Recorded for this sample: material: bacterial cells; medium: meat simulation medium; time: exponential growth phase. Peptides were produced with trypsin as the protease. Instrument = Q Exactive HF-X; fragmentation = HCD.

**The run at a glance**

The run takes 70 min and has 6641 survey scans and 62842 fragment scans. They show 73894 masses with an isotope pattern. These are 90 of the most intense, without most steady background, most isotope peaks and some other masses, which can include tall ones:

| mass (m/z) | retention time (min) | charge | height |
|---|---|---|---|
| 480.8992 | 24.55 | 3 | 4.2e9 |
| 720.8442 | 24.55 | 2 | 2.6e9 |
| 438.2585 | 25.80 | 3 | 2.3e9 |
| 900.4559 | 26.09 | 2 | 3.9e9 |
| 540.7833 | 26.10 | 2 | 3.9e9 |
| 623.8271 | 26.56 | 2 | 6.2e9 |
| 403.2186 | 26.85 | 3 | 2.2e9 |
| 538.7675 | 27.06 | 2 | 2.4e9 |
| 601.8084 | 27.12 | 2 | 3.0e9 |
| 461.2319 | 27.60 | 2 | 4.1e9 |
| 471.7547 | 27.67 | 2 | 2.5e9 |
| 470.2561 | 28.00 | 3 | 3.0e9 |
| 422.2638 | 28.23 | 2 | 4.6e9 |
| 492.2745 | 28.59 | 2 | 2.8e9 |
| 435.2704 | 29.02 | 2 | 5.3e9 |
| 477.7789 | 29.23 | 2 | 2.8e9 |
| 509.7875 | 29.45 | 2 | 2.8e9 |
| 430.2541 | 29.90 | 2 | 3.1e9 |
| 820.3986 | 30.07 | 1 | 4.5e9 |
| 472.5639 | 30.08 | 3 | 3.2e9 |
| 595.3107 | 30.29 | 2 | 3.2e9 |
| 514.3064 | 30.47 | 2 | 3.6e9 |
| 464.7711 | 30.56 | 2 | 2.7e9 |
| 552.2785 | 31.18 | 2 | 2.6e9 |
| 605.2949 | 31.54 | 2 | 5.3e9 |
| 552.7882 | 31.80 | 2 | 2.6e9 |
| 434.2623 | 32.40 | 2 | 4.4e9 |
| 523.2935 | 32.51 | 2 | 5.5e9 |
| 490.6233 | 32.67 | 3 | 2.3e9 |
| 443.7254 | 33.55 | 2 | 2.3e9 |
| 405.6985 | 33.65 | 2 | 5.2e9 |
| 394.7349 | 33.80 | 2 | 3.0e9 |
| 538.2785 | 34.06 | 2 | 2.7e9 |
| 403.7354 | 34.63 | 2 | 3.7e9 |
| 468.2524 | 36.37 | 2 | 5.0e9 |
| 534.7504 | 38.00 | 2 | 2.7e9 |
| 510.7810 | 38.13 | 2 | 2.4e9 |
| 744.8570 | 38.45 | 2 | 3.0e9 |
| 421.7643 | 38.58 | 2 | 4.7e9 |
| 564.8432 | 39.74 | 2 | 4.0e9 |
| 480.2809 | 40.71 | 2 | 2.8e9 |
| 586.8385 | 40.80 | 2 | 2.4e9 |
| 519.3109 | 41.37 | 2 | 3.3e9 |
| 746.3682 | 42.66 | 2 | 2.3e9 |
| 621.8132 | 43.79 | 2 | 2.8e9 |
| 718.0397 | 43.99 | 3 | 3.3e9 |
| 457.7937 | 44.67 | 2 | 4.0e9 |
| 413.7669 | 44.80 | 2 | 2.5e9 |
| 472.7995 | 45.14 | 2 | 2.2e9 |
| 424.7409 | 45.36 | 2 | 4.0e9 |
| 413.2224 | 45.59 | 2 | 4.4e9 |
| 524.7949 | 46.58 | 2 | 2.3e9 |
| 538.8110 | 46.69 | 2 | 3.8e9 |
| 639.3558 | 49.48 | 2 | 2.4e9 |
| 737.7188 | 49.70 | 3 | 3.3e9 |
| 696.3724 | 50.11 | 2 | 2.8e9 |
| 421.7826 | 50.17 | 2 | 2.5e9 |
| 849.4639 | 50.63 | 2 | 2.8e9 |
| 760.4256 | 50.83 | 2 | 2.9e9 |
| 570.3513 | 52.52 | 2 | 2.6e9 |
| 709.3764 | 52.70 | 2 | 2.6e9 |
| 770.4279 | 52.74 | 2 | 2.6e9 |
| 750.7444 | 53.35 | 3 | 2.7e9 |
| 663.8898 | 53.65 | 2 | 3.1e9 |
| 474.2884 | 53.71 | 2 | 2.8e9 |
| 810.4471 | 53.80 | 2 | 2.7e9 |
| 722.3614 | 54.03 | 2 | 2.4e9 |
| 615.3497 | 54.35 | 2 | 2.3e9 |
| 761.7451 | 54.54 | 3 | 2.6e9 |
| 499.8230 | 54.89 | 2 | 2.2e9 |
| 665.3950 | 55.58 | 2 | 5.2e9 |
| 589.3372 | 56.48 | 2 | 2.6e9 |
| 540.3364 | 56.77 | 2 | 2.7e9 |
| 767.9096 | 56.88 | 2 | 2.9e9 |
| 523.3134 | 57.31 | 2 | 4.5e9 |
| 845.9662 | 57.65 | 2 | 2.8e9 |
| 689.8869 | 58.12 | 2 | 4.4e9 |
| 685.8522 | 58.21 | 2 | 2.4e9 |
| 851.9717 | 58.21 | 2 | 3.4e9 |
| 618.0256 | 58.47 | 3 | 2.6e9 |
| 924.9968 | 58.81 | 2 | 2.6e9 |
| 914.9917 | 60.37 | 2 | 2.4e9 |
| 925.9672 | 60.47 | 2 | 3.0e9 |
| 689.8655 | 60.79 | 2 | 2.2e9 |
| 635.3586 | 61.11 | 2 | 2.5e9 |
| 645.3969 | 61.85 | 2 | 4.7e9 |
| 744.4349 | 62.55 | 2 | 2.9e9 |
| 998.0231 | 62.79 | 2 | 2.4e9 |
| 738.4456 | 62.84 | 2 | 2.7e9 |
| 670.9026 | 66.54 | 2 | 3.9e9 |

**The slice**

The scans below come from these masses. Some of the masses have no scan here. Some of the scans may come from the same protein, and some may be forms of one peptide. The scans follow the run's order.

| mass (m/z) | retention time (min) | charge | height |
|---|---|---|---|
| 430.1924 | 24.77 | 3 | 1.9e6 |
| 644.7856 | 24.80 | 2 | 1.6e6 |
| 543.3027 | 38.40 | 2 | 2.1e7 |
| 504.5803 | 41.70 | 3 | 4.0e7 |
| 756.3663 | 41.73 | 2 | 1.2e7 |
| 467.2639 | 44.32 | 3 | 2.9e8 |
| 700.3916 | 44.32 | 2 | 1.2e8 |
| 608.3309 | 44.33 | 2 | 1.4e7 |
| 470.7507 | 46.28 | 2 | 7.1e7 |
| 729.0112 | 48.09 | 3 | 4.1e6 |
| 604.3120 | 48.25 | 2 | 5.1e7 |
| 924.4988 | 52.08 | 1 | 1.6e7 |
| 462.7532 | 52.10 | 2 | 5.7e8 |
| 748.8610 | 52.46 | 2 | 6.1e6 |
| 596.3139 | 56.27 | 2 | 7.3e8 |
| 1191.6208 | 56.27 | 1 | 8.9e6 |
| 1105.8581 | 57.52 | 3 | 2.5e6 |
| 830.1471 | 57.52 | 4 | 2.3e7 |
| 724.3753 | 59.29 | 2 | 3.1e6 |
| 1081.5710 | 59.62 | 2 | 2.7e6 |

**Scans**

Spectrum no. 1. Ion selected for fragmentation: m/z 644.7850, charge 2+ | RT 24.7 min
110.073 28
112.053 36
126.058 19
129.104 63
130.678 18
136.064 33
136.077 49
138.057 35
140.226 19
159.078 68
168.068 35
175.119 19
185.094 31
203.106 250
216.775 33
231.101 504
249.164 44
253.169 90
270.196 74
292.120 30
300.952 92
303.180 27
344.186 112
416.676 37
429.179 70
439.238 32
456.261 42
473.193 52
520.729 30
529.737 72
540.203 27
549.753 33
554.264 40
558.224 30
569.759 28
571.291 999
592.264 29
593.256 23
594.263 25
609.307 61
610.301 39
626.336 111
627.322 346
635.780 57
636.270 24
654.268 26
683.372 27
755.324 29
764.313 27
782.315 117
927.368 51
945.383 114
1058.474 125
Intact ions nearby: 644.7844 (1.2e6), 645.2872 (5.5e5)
Call: TEIYSHEHTGD (confidence 0.99)
From: TetR/AcrR family transcriptional regulator (RAK27_08255, A0AAW9JSY9)
Identified fragments: b2 at 231.101 | a2 at 203.106 | y9 at 1058.474 | y7 at 782.315 | y8 at 945.383 | b3 at 344.186 | y9^2+ at 529.737 | y4 at 429.179 | TG internal at 159.078 | precursor-H2O^2+ at 635.780 | y8^2+ at 473.193 | y8-H2O at 927.368 | immonium Y at 136.077 | b9^2+ at 549.753 | y5 at 558.224 | y9-H2O^2+ at 520.729 | y3 at 292.120 | immonium H at 110.073 | y7-H2O at 764.313 | y10^2+ at 594.263 | precursor-NH3^2+ at 636.270

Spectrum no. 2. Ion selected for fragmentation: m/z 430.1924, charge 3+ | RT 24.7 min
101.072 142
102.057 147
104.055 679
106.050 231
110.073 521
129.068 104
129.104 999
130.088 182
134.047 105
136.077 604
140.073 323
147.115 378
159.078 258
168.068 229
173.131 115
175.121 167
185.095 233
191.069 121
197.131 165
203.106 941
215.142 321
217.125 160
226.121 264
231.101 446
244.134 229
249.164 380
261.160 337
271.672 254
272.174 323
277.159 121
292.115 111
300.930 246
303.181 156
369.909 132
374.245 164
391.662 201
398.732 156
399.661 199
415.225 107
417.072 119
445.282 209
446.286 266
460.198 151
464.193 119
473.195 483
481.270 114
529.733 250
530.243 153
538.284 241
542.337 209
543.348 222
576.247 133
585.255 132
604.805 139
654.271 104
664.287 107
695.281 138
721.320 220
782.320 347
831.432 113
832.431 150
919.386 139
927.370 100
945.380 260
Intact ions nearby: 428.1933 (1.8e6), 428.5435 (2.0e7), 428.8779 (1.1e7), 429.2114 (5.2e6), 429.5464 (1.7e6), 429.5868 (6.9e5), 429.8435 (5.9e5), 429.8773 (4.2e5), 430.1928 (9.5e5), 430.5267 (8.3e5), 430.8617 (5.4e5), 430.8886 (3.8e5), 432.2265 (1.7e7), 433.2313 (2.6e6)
The same neutral mass as scan 1, at another charge and at about the same time. Shared peaks include scan 1's b2, y3, y7, y8, y8^2+ and y9^2+.
Call: TEIYSHEHTGD (confidence 0.99)
From: TetR/AcrR family transcriptional regulator (RAK27_08255, A0AAW9JSY9)
Identified fragments: a2 at 203.106 | immonium Y at 136.077 | immonium H at 110.073 | y8^2+ at 473.195 | b2 at 231.101 | y7 at 782.320 | y8 at 945.380 | y9^2+ at 529.733 | y7^2+ at 391.662 | immonium E at 102.057 | y6 at 695.281 | y10-H2O^2+ at 585.255 | y2 at 191.069 | y8-H2O^2+ at 464.193 | y3 at 292.115 | y1 at 134.047 | y8-H2O at 927.370

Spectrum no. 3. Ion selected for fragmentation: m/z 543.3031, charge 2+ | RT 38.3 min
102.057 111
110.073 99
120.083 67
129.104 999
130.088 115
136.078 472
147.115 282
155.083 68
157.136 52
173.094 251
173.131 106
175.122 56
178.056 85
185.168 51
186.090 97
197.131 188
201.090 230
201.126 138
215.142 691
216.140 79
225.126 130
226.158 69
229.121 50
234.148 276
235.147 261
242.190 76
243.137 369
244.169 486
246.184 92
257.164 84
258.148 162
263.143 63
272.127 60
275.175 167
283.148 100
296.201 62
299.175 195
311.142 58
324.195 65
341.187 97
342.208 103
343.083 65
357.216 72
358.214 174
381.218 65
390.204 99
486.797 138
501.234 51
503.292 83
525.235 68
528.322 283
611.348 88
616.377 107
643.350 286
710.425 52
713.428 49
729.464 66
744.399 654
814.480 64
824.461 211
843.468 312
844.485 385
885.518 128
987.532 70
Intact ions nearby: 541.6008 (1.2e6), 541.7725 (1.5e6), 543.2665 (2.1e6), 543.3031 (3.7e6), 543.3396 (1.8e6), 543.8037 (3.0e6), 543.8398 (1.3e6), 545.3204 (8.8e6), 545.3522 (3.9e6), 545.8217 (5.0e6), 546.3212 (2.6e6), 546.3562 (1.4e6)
Call: AEATDQILPK (confidence 0.99)
From: Metallophosphoesterase (RAK27_06475, A0AAW9JRR0)
Identified fragments: y1-H2O at 129.104 | y2 at 244.169 | y1 at 147.115 | a2 at 173.094 | b2 at 201.090 | y8 at 885.518 | y1-NH3 at 130.088 | immonium E at 102.057 | y6^2+ at 357.216 | y2-H2O at 226.158 | y7 at 814.480 | b3 at 272.127 | y6 at 713.428

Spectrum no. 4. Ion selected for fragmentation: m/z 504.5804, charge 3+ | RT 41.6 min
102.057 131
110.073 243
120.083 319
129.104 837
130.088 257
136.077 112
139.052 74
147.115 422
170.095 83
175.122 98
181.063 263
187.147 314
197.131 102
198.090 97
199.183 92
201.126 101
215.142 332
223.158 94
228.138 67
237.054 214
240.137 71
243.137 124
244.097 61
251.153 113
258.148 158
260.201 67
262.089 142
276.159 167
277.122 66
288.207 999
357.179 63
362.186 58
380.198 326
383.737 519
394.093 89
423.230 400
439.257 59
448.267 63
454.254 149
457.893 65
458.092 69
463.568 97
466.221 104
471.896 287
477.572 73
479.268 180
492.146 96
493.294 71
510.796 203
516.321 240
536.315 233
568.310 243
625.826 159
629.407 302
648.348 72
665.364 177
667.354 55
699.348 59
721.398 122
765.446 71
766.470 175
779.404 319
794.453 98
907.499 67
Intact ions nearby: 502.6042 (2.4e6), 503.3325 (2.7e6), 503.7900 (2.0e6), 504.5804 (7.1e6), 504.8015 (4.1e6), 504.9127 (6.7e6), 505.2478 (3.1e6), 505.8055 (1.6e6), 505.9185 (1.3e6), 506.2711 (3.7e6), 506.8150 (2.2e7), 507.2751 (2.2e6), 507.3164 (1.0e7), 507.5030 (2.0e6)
Call: NM[+15.9949]DDLKNELFEK (confidence 0.99)
From: TetR/AcrR family transcriptional regulator (RAK27_08255, A0AAW9JSY9)
Identified fragments: y1-H2O at 129.104 | y1 at 147.115 | y3 at 423.230 | y6 at 779.404 | immonium F at 120.083 | y1-NH3 at 130.088 | y9^2+ at 568.310 | y4 at 536.315 | y8^2+ at 510.796 | y5 at 665.364 | y2 at 276.159 | y10^2+ at 625.826 | y2-H2O at 258.148 | y7^2+ at 454.254 | b2 at 262.089 | immonium E at 102.057 | b2-CH4SO at 198.090 | b4 at 492.146 | y7 at 907.499 | NEL internal at 357.179 | y11^2+ at 699.348

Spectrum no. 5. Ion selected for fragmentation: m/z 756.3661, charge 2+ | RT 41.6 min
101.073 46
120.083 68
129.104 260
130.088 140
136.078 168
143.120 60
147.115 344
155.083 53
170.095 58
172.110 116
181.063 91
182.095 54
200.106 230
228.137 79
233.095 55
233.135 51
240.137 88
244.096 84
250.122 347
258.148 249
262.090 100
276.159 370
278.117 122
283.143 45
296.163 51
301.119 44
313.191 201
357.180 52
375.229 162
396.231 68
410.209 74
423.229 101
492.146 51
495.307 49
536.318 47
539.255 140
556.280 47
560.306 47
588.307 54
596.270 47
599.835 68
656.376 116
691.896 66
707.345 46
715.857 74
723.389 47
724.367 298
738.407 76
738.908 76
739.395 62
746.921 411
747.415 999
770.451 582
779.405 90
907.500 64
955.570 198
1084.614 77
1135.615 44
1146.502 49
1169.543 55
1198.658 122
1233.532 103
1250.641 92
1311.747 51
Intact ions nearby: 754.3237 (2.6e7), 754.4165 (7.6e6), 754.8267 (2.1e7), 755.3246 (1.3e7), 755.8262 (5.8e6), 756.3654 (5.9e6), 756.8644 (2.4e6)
Same neutral mass as scan 4, in a different charge state and at about the same time. The peaks in common include scan 4's b2, b4, y1, y2, y3, y4, y6 and y7.
Call: NM[+15.9949]DDLKNELFEK (confidence 0.99)
From: TetR/AcrR family transcriptional regulator (RAK27_08255, A0AAW9JSY9)
Identified fragments: y2 at 276.159 | y1 at 147.115 | precursor-CH4SO^2+ at 724.367 | y1-H2O at 129.104 | y2-H2O at 258.148 | y1-NH3 at 130.088 | y3 at 423.229 | b2 at 262.090 | y10 at 1250.641 | y6 at 779.405 | immonium F at 120.083 | y7 at 907.500 | NEL internal at 357.180 | b4 at 492.146 | y4 at 536.318 | y9 at 1135.615

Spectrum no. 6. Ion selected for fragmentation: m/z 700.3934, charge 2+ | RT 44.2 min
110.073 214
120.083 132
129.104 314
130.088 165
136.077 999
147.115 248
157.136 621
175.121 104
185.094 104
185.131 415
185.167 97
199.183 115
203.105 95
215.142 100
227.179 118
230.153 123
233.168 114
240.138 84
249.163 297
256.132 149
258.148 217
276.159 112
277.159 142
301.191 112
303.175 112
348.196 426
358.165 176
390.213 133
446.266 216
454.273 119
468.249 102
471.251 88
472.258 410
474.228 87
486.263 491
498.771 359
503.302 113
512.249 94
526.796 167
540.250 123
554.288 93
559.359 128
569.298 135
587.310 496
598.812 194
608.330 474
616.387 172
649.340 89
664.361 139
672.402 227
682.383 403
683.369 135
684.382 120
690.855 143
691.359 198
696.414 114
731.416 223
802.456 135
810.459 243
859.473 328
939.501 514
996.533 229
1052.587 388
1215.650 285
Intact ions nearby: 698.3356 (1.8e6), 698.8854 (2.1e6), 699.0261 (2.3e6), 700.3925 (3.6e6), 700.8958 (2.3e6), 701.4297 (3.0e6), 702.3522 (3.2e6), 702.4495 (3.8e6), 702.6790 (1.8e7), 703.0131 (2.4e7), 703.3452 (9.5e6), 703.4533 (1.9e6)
Call: ALYIENHLGIEK (confidence 0.99)
From: TetR/AcrR family transcriptional regulator (RAK27_08255, A0AAW9JSY9)
Identified fragments: immonium Y at 136.077 | a2 at 157.136 | y8 at 939.501 | y10^2+ at 608.330 | b3 at 348.196 | b2 at 185.131 | y9 at 1052.587 | y1-H2O at 129.104 | LY-CO internal at 249.163 | y10 at 1215.650 | y1 at 147.115 | y7 at 810.459 | y2-H2O at 258.148 | y4 at 446.266 | immonium H at 110.073 | y9^2+ at 526.796 | y1-NH3 at 130.088 | LY internal at 277.159 | y6 at 696.414 | y2 at 276.159

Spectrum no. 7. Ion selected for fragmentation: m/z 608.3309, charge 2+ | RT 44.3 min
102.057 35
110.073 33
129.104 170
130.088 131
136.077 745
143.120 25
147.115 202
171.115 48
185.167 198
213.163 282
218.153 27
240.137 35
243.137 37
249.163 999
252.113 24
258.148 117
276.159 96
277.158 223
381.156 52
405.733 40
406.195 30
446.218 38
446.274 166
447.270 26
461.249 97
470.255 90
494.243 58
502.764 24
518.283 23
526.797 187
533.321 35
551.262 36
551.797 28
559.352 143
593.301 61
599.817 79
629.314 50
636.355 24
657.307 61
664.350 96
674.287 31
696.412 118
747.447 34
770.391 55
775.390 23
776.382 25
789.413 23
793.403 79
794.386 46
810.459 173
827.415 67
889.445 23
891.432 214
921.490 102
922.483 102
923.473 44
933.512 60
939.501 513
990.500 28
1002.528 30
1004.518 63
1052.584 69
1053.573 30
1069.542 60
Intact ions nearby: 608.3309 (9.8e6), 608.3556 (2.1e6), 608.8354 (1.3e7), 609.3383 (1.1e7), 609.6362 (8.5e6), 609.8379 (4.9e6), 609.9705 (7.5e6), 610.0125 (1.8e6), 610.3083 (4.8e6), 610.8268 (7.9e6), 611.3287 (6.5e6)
Compared with scan 6, this peptide measures about 184.12 Da lighter. The two peak together, so the shorter may have broken off the longer in the ion source. Recurring here: that scan's y1, y2, y6, y7, y8, y9 and y9^2+.
Call: YIENHLGIEK (confidence 0.99)
From: TetR/AcrR family transcriptional regulator (RAK27_08255, A0AAW9JSY9)
Identified fragments: a2 at 249.163 | immonium Y at 136.077 | y8 at 939.501 | b2 at 277.158 | y1 at 147.115 | y9^2+ at 526.797 | y7 at 810.459 | y1-H2O at 129.104 | y5 at 559.352 | y1-NH3 at 130.088 | y6 at 696.412 | y2-H2O at 258.148 | b8-H2O at 922.483 | y8-H2O at 921.490 | y8-H2O^2+ at 461.249 | y2 at 276.159 | y8^2+ at 470.255 | precursor-NH3^2+ at 599.817 | y9 at 1052.584 | b7 at 827.415 | b5 at 657.307 | b9 at 1069.542 | IENH internal at 494.243 | b6 at 770.391 | ENH internal at 381.156 | a5 at 629.314 | LG internal at 171.115 | b8-NH3 at 923.473 | y7^2+ at 405.733 | IE internal at 243.137 | immonium E at 102.057 | immonium H at 110.073 | LG-CO internal at 143.120 | NH internal at 252.113 | y9-NH3^2+ at 518.283

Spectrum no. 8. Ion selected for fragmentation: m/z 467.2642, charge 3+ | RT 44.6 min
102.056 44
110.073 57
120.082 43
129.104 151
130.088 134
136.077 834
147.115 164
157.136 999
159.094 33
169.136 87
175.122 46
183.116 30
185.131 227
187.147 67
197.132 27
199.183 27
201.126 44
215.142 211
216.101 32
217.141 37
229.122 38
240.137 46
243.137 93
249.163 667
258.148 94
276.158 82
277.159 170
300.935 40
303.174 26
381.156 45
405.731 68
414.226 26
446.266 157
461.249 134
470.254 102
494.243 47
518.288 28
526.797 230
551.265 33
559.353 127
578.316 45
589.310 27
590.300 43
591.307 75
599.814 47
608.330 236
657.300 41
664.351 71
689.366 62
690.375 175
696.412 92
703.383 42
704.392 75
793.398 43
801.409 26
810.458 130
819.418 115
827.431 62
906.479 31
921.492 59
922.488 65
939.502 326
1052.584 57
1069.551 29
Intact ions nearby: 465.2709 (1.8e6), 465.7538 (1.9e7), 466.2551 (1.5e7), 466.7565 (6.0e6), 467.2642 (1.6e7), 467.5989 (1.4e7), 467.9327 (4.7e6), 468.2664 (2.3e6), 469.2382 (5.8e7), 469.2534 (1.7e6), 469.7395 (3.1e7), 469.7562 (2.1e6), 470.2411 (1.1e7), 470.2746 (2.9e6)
Same neutral mass as scan 6, in a different charge state and at about the same time. The peaks in common include that scan's y2, y4, y6, y7, y8, y9, y9^2+ and y10^2+.
Call: ALYIENHLGIEK (confidence 0.99)
From: TetR/AcrR family transcriptional regulator (RAK27_08255, A0AAW9JSY9)
Identified fragments: a2 at 157.136 | immonium Y at 136.077 | LY-CO internal at 249.163 | y8 at 939.502 | y10^2+ at 608.330 | y9^2+ at 526.797 | b2 at 185.131 | IE-CO internal at 215.142 | LY internal at 277.159 | y1 at 147.115 | y4 at 446.266 | y1-H2O at 129.104 | y8-H2O^2+ at 461.249 | y1-NH3 at 130.088 | y7 at 810.458 | y5 at 559.353 | y8^2+ at 470.254 | y2-H2O at 258.148 | IE internal at 243.137 | y6 at 696.412 | y2 at 276.158 | y7^2+ at 405.731 | y8-H2O iso1 at 922.488 | y8-H2O at 921.492 | immonium H at 110.073 | y9 at 1052.584 | IENH internal at 494.243 | y10-NH3^2+ at 599.814 | ENH internal at 381.156 | immonium E at 102.056 | y9-NH3^2+ at 518.288

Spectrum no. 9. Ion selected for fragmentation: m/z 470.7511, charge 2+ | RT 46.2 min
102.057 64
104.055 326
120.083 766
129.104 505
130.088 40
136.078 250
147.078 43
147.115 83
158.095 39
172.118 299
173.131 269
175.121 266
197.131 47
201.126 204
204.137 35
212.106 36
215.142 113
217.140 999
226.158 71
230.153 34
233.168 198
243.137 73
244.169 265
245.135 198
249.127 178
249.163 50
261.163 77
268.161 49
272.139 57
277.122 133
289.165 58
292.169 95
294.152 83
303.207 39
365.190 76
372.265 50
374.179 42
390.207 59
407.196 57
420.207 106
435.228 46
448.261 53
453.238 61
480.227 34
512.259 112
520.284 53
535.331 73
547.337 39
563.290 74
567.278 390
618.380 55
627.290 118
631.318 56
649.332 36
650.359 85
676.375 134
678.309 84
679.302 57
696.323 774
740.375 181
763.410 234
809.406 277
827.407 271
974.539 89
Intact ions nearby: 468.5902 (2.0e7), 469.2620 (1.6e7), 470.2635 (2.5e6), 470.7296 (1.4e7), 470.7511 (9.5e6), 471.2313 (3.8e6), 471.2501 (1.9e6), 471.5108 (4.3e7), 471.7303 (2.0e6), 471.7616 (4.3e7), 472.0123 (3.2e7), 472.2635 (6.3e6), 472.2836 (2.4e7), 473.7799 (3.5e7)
Call: ISLDFAM[+15.9949]K (confidence 0.99)
From: TetR/AcrR family transcriptional regulator (RAK27_08255, A0AAW9JSY9)
Identified fragments: immonium F at 120.083 | y1-H2O at 129.104 | immonium M at 104.055 | y7 at 827.407 | a2 at 173.131 | y7-CH4SO at 763.410 | b2 at 201.126 | y6 at 740.375 | y6-CH4SO at 676.375 | y2-NH3 at 277.122 | y5 at 627.290 | y4 at 512.259 | y1 at 147.115 | y2 at 294.152 | y3 at 365.190 | y5-CH4SO at 563.290 | y4-CH4SO at 448.261 | y1-NH3 at 130.088 | y2-CH4SO at 230.153
Further peaks fit a co-eluting peptide: MLEFMNR (2+), giving y1 at 175.121 | b2 at 245.135 | y2 at 289.165 | b3 at 374.179 | y3 at 420.207 | y4 at 567.278 | y5 at 696.323 | y6 at 809.406

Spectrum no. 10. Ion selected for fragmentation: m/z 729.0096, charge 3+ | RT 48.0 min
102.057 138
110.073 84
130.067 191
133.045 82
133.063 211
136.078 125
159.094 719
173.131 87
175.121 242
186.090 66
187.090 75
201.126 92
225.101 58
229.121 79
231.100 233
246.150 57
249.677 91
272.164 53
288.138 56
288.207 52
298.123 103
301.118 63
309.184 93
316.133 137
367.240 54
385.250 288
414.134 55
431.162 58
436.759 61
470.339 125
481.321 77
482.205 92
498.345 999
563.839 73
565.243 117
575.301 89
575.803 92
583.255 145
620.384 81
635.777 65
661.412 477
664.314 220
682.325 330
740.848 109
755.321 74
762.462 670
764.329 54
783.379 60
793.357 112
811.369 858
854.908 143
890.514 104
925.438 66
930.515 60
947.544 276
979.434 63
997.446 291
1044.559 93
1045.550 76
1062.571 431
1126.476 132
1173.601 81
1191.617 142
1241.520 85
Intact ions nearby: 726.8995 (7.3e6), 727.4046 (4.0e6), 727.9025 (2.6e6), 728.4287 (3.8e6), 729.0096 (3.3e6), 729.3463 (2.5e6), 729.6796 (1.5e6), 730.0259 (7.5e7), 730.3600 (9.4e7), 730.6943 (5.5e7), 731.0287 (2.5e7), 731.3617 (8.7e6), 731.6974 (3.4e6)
Call: TEIYSHEHTGDPLLDAC[+57.0215]LN (confidence 0.90)
From: TetR/AcrR family transcriptional regulator (RAK27_08255, A0AAW9JSY9)
Identified fragments: b8 at 997.446 | b2 at 231.100 | y1 at 133.063 | b15^2+ at 854.908 | immonium E at 102.057 | immonium Y at 136.078 | b13^2+ at 740.848 | immonium H at 110.073 | immonium C(cam) at 133.045 | y2-NH3 at 229.121 | b11^2+ at 635.777 | b8-H2O at 979.434 | y2 at 246.150

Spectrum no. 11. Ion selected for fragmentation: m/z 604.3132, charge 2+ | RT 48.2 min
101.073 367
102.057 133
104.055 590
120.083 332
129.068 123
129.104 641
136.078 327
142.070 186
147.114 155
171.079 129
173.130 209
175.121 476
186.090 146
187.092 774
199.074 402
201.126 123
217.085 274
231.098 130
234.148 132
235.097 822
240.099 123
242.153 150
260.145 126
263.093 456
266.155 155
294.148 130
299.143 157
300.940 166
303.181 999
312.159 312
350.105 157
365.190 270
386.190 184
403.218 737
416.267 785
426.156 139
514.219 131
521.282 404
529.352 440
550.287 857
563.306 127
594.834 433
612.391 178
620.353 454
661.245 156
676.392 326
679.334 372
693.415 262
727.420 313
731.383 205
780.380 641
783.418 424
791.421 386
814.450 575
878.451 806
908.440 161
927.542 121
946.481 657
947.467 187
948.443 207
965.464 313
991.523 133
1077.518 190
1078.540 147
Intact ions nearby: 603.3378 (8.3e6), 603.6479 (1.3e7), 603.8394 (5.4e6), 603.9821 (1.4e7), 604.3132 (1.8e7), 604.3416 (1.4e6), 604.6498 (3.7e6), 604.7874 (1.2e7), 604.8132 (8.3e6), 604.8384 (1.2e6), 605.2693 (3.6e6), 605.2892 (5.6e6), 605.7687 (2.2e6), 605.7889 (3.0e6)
Call: ESLSDM[+15.9949]ILGAR (confidence 0.99)
From: TetR/AcrR family transcriptional regulator (RAK27_08255, A0AAW9JSY9)
Identified fragments: y3 at 303.181 | y8 at 878.451 | y4 at 416.267 | immonium M at 104.055 | y8-CH4SO at 814.450 | y1 at 175.121 | y5 at 529.352 | b2-H2O at 199.074 | y7 at 791.421 | y6 at 676.392 | y7-CH4SO at 727.420 | b3-H2O at 312.159 | b2 at 217.085 | y6-CH4SO at 612.391 | SDM[+15.9949] internal at 350.105 | LGA internal at 242.153 | a1 at 102.057 | b5-H2O at 514.219 | y9-CH4SO at 927.542
Further peaks fit a co-eluting peptide: MMYYVGVMSK (2+), giving y1 at 147.114 | y2 at 234.148 | b2 at 263.093 | y3 at 365.190 | b3 at 426.156 | y5 at 521.282 | y6 at 620.353 | y7 at 783.418 | y8 at 946.481 | y9 at 1077.518

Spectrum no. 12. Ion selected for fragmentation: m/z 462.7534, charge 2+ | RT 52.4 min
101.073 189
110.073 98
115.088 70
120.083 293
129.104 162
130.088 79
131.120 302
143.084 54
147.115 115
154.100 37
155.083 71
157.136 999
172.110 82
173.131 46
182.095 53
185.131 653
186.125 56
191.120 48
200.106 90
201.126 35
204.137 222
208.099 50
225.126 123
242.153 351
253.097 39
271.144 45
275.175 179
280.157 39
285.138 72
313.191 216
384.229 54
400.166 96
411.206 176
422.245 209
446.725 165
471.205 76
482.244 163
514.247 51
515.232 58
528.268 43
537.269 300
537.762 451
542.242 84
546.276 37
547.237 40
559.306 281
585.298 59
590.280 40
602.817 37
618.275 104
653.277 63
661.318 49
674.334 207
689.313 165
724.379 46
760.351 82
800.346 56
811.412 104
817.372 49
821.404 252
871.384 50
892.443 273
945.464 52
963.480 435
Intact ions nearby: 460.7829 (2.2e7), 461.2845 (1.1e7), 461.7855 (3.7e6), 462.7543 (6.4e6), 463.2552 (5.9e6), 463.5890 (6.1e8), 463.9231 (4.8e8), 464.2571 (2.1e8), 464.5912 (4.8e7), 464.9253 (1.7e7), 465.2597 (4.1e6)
Relative to scan 9, this peptide measures about 16.00 Da lighter. Shared peaks include scan 9's b2 and y1. Moved by the same mass: scan 9's y6 to 724.379, y7 to 811.412.
Call: ISLDFAMK (confidence 0.90)
From: TetR/AcrR family transcriptional regulator (RAK27_08255, A0AAW9JSY9)
Identified fragments: immonium F at 120.083 | y1 at 147.115 | y7 at 811.412 | y1-NH3 at 130.088 | a2 at 173.131 | y6 at 724.379 | b2 at 201.126

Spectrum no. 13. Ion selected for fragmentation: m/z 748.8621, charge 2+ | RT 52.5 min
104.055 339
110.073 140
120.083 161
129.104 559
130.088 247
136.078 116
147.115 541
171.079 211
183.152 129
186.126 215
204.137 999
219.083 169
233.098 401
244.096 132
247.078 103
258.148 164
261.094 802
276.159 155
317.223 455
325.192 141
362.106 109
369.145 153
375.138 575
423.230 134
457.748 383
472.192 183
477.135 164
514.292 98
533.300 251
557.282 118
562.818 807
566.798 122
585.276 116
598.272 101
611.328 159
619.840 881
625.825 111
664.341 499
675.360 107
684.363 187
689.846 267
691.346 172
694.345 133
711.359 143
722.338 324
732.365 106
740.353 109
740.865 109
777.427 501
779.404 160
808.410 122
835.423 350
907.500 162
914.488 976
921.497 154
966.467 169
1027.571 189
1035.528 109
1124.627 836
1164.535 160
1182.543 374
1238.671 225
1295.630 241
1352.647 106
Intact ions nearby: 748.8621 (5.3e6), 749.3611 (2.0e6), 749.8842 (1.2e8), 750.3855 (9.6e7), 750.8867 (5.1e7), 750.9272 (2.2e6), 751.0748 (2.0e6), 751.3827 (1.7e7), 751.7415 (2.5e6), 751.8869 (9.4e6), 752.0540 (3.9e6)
Relative to scan 5, this peptide measures about 15.01 Da lighter. The peaks in common include scan 5's y1, y2, y3, y6 and y7. Shifted by that mass: that scan's b2 to 247.078, b4 to 477.135.
Call: N[+0.9840]MDDLKNELFEK (confidence 0.99)
From: TetR/AcrR family transcriptional regulator (RAK27_08255, A0AAW9JSY9)
Identified fragments: y1-H2O at 129.104 | y1 at 147.115 | immonium M at 104.055 | y1-NH3 at 130.088 | y11^2+ at 691.346 | a2 at 219.083 | y2-H2O at 258.148 | b4 at 477.135 | y7 at 907.500 | immonium F at 120.083 | y6 at 779.404 | y2 at 276.159 | y3 at 423.230 | y10^2+ at 625.825 | b3 at 362.106 | precursor-NH3^2+ at 740.353 | b2 at 247.078

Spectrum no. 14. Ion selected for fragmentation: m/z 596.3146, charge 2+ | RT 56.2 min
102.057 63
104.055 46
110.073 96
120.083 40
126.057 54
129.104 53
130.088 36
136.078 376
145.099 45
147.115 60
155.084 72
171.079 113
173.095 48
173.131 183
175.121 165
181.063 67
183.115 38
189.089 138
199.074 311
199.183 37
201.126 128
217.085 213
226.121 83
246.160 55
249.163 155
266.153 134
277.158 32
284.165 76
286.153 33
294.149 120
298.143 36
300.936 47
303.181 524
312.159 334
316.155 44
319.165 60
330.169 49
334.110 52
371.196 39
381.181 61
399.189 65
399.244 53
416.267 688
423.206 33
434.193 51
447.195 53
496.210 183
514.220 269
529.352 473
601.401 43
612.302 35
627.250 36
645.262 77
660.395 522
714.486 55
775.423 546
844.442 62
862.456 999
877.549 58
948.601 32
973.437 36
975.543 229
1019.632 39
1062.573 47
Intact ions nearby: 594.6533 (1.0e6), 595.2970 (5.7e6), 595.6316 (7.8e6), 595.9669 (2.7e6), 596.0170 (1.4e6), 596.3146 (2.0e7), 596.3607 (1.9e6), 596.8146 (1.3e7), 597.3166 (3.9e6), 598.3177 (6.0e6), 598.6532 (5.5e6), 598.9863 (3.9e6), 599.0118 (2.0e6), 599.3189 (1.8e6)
Against scan 11, this peptide measures about 16.00 Da lighter. Recurring here: scan 11's b2, y1, y3, y4 and y5. Shifted by that mass: that scan's y6 to 660.395, y7 to 775.423, y8 to 862.456.
Call: ESLSDMILGAR (confidence 0.99)
From: TetR/AcrR family transcriptional regulator (RAK27_08255, A0AAW9JSY9)
Identified fragments: y8 at 862.456 | y4 at 416.267 | y7 at 775.423 | y3 at 303.181 | y6 at 660.395 | y5 at 529.352 | b3-H2O at 312.159 | b2-H2O at 199.074 | b5-H2O at 514.220 | y9 at 975.543 | b2 at 217.085 | SL-CO internal at 173.131 | y1 at 175.121 | a2 at 189.089 | SL internal at 201.126 | b6-H2O at 645.262 | b4-H2O at 399.189 | a1 at 102.057 | y8-H2O at 844.442 | y2 at 246.160 | LSDM internal at 447.195 | y4-NH3 at 399.244 | SDM internal at 334.110 | b3 at 330.169 | y10 at 1062.573 | immonium M at 104.055 | LSD internal at 316.155 | SL-H2O internal at 183.115 | LSD-H2O internal at 298.143 | y3-NH3 at 286.153
Further peaks fit a co-eluting peptide: ATAAYLVEIIK (2+), giving y1 at 147.115 | b2 at 173.095 | y5 at 601.401 | y6 at 714.486 | y7 at 877.549 | y9 at 1019.632

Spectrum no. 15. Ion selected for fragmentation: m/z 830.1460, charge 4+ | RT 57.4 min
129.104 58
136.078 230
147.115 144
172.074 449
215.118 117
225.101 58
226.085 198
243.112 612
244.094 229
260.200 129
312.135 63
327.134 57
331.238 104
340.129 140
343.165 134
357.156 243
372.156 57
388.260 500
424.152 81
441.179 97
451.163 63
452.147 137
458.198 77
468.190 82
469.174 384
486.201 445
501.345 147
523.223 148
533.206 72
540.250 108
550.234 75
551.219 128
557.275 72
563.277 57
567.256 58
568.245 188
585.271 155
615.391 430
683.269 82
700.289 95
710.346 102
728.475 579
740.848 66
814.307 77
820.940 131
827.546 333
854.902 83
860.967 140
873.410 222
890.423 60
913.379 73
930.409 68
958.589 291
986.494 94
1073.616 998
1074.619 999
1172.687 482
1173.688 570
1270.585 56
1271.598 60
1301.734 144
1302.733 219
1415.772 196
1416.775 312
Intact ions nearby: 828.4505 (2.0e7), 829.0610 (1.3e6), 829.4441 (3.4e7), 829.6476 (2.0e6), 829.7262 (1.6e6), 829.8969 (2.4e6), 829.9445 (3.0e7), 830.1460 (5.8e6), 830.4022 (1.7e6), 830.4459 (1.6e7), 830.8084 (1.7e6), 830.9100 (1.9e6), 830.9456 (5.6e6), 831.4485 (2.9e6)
Call: TEIYSHEHTGDPLLDAC[+57.0215]LNYIYFADTEK as its M+2 isotope (confidence 0.80); or TEIYSHEHTGDPLLDAC[+57.0215]LN[+0.9840]YIYFADTEK as its M+1 isotope (confidence 0.10)
The extra dalton could be deamidation or an isotope peak.
From: TetR/AcrR family transcriptional regulator (RAK27_08255, A0AAW9JSY9)
Identified fragments, taking the likeliest candidate: immonium Y at 136.078 | y7 at 873.410 | y1 at 147.115 | y6 at 710.346 | y8 at 986.494 | b15^2+ at 854.902 | b13^2+ at 740.848 | b16^2+ at 890.423 | y1-H2O at 129.104 | y5 at 563.277

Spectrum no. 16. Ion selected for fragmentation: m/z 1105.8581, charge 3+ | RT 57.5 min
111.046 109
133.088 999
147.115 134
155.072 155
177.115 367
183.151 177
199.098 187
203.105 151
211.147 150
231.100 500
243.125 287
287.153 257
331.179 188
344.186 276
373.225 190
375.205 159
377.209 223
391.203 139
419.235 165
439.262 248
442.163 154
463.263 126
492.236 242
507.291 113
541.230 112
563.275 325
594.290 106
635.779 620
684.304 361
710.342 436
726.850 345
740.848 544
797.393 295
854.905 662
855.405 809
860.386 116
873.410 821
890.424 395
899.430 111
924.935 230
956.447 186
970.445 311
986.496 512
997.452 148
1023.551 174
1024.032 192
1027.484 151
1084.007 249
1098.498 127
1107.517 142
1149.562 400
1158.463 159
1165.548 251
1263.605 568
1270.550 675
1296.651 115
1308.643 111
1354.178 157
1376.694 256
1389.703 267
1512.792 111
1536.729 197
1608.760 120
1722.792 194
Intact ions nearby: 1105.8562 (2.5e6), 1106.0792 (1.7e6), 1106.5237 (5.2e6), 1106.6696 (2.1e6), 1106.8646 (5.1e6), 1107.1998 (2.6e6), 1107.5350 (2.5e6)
Relative to scan 10, the neutral mass is about 1130.55 Da heavier. The peaks in common include scan 10's b2, b8, b11^2+, b13^2+ and b15^2+. Shifted by that mass: that scan's y1 to 1263.605 (y10 here), y2 to 1376.694 (y11 here).
Call: TEIYSHEHTGDPLLDAC[+57.0215]LNYIYFADTEK (confidence 0.99)
From: TetR/AcrR family transcriptional regulator (RAK27_08255, A0AAW9JSY9)
Identified fragments: y7 at 873.410 | y7-H2O at 855.405 | b11 at 1270.550 | b15^2+ at 854.905 | b11^2+ at 635.779 | y10 at 1263.605 | b13^2+ at 740.848 | y8 at 986.496 | b2 at 231.100 | y6 at 710.342 | y9 at 1149.562 | b16^2+ at 890.424 | b12^2+ at 684.304 | y5 at 563.275 | b17^2+ at 970.445 | b14^2+ at 797.393 | b3 at 344.186 | y11 at 1376.694 | b20^2+ at 1165.548 | b19^2+ at 1084.007 | DPLL internal at 439.262 | y4 at 492.236 | y3 at 377.209 | y12 at 1536.729 | y14 at 1722.792 | PL-CO internal at 183.151 | a2 at 203.105 | PL internal at 211.147 | b8 at 997.452 | LNY internal at 391.203 | y1 at 147.115 | b9 at 1098.498 | b7 at 860.386 | b5 at 594.290

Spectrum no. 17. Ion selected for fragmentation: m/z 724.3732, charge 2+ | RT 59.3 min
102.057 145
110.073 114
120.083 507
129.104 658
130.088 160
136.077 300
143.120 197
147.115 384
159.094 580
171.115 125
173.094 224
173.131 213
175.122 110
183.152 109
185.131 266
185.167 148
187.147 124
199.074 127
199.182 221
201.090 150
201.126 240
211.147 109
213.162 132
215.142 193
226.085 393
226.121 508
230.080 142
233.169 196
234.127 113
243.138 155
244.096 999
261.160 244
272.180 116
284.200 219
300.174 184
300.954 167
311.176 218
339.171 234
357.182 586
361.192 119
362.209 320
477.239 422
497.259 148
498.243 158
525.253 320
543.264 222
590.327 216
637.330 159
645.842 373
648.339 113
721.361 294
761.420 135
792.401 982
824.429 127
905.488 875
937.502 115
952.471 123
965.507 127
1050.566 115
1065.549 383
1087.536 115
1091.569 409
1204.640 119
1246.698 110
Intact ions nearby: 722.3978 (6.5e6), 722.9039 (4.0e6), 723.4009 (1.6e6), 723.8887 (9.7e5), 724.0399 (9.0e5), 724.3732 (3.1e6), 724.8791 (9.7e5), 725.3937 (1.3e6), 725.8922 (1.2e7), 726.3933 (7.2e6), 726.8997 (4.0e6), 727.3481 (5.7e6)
Call: ENLWIAMIDTNK (confidence 0.99)
From: Metallophosphoesterase (RAK27_06475, A0AAW9JRR0)
Identified fragments: b2 at 244.096 | y7 at 792.401 | y8 at 905.488 | y1-H2O at 129.104 | b3 at 357.182 | immonium W at 159.094 | y4 at 477.239 | y9 at 1091.569 | b2-H2O at 226.085 | y1 at 147.115 | b4-H2O at 525.253 | y3 at 362.209 | y6 at 721.361 | IA internal at 185.131 | y2 at 261.160 | b3-H2O at 339.171 | b4 at 543.264 | y5 at 590.327 | LW internal at 300.174 | y1-NH3 at 130.088 | a1 at 102.057 | LW-CO internal at 272.180

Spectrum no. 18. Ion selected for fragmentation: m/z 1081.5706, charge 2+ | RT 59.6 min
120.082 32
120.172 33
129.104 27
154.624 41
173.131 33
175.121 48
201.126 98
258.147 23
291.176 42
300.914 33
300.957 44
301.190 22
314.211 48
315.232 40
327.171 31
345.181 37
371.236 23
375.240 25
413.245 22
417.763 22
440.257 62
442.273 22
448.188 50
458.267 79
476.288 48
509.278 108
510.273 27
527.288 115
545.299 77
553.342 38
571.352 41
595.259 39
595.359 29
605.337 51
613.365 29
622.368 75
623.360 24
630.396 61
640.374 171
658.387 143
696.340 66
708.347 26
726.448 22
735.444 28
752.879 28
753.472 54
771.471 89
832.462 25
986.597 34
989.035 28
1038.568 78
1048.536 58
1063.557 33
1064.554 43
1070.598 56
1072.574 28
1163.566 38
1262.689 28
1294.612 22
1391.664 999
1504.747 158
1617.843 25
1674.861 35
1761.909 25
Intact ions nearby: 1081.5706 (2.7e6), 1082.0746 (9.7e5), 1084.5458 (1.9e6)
Call: SLLSSGLLPMDSEQVETSLR (confidence 0.99)
From: TetR/AcrR family transcriptional regulator (RAK27_08255, A0AAW9JSY9)
Identified fragments: y12 at 1391.664 | b7-H2O at 640.374 | y13 at 1504.747 | b7 at 658.387 | b6-H2O at 527.288 | b2 at 201.126 | b8 at 771.471 | b6 at 545.299 | y12^2+ at 696.340 | y9 at 1048.536 | y5 at 605.337 | y4 at 476.288 | y1 at 175.121 | b3 at 314.211 | y10 at 1163.566 | LSSG internal at 345.181 | y15 at 1674.861 | a2 at 173.131 | y13^2+ at 752.879 | y7 at 832.462 | y14 at 1617.843 | y3 at 375.240 | SGLL internal at 371.236 | SGL internal at 258.147 | y11 at 1294.612

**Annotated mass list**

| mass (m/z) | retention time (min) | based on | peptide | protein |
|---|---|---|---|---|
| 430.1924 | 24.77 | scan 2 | TEIYSHEHTGD | TetR/AcrR family transcriptional regulator (A0AAW9JSY9) |
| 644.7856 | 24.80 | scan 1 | TEIYSHEHTGD | TetR/AcrR family transcriptional regulator (A0AAW9JSY9) |
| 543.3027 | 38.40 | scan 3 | AEATDQILPK | Metallophosphoesterase (A0AAW9JRR0) |
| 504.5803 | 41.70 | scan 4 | NM[+15.9949]DDLKNELFEK | TetR/AcrR family transcriptional regulator (A0AAW9JSY9) |
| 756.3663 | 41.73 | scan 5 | NM[+15.9949]DDLKNELFEK | TetR/AcrR family transcriptional regulator (A0AAW9JSY9) |
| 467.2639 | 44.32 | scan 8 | ALYIENHLGIEK | TetR/AcrR family transcriptional regulator (A0AAW9JSY9) |
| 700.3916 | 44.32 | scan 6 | ALYIENHLGIEK | TetR/AcrR family transcriptional regulator (A0AAW9JSY9) |
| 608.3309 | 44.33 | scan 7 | YIENHLGIEK | TetR/AcrR family transcriptional regulator (A0AAW9JSY9) |
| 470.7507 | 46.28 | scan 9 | ISLDFAM[+15.9949]K | TetR/AcrR family transcriptional regulator (A0AAW9JSY9) |
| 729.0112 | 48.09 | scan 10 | TEIYSHEHTGDPLLDAC[+57.0215]LN | TetR/AcrR family transcriptional regulator (A0AAW9JSY9) |
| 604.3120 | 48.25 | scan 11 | ESLSDM[+15.9949]ILGAR | TetR/AcrR family transcriptional regulator (A0AAW9JSY9) |
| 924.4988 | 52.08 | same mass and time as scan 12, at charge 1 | ISLDFAMK | TetR/AcrR family transcriptional regulator (A0AAW9JSY9) |
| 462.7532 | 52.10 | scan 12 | ISLDFAMK | TetR/AcrR family transcriptional regulator (A0AAW9JSY9) |
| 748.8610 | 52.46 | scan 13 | N[+0.9840]MDDLKNELFEK | TetR/AcrR family transcriptional regulator (A0AAW9JSY9) |
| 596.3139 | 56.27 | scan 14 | ESLSDMILGAR | TetR/AcrR family transcriptional regulator (A0AAW9JSY9) |
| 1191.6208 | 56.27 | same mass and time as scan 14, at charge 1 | ESLSDMILGAR | TetR/AcrR family transcriptional regulator (A0AAW9JSY9) |
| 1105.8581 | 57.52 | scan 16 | TEIYSHEHTGDPLLDAC[+57.0215]LNYIYFADTEK | TetR/AcrR family transcriptional regulator (A0AAW9JSY9) |
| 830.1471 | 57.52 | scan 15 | TEIYSHEHTGDPLLDAC[+57.0215]LNYIYFADTEK as its M+2 isotope (uncertain) | TetR/AcrR family transcriptional regulator (A0AAW9JSY9) |
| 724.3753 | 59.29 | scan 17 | ENLWIAMIDTNK | Metallophosphoesterase (A0AAW9JRR0) |
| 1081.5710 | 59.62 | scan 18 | SLLSSGLLPMDSEQVETSLR | TetR/AcrR family transcriptional regulator (A0AAW9JSY9) |

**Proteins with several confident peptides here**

- Scans 1, 2, 4, 5, 6, 7, 8, 9, 10, 11, 12, 13, 14, 15, 16 and 18: 9 peptides of TetR/AcrR family transcriptional regulator (RAK27_08255, A0AAW9JSY9). These scans cover residues 50-61, 68-95, 100-111, 115-122 and 154-184 of its 187 residues.
- Scans 3 and 17: 2 peptides of Metallophosphoesterase (RAK27_06475, A0AAW9JRR0). These scans cover residues 159-168 and 198-209 of its 464 residues.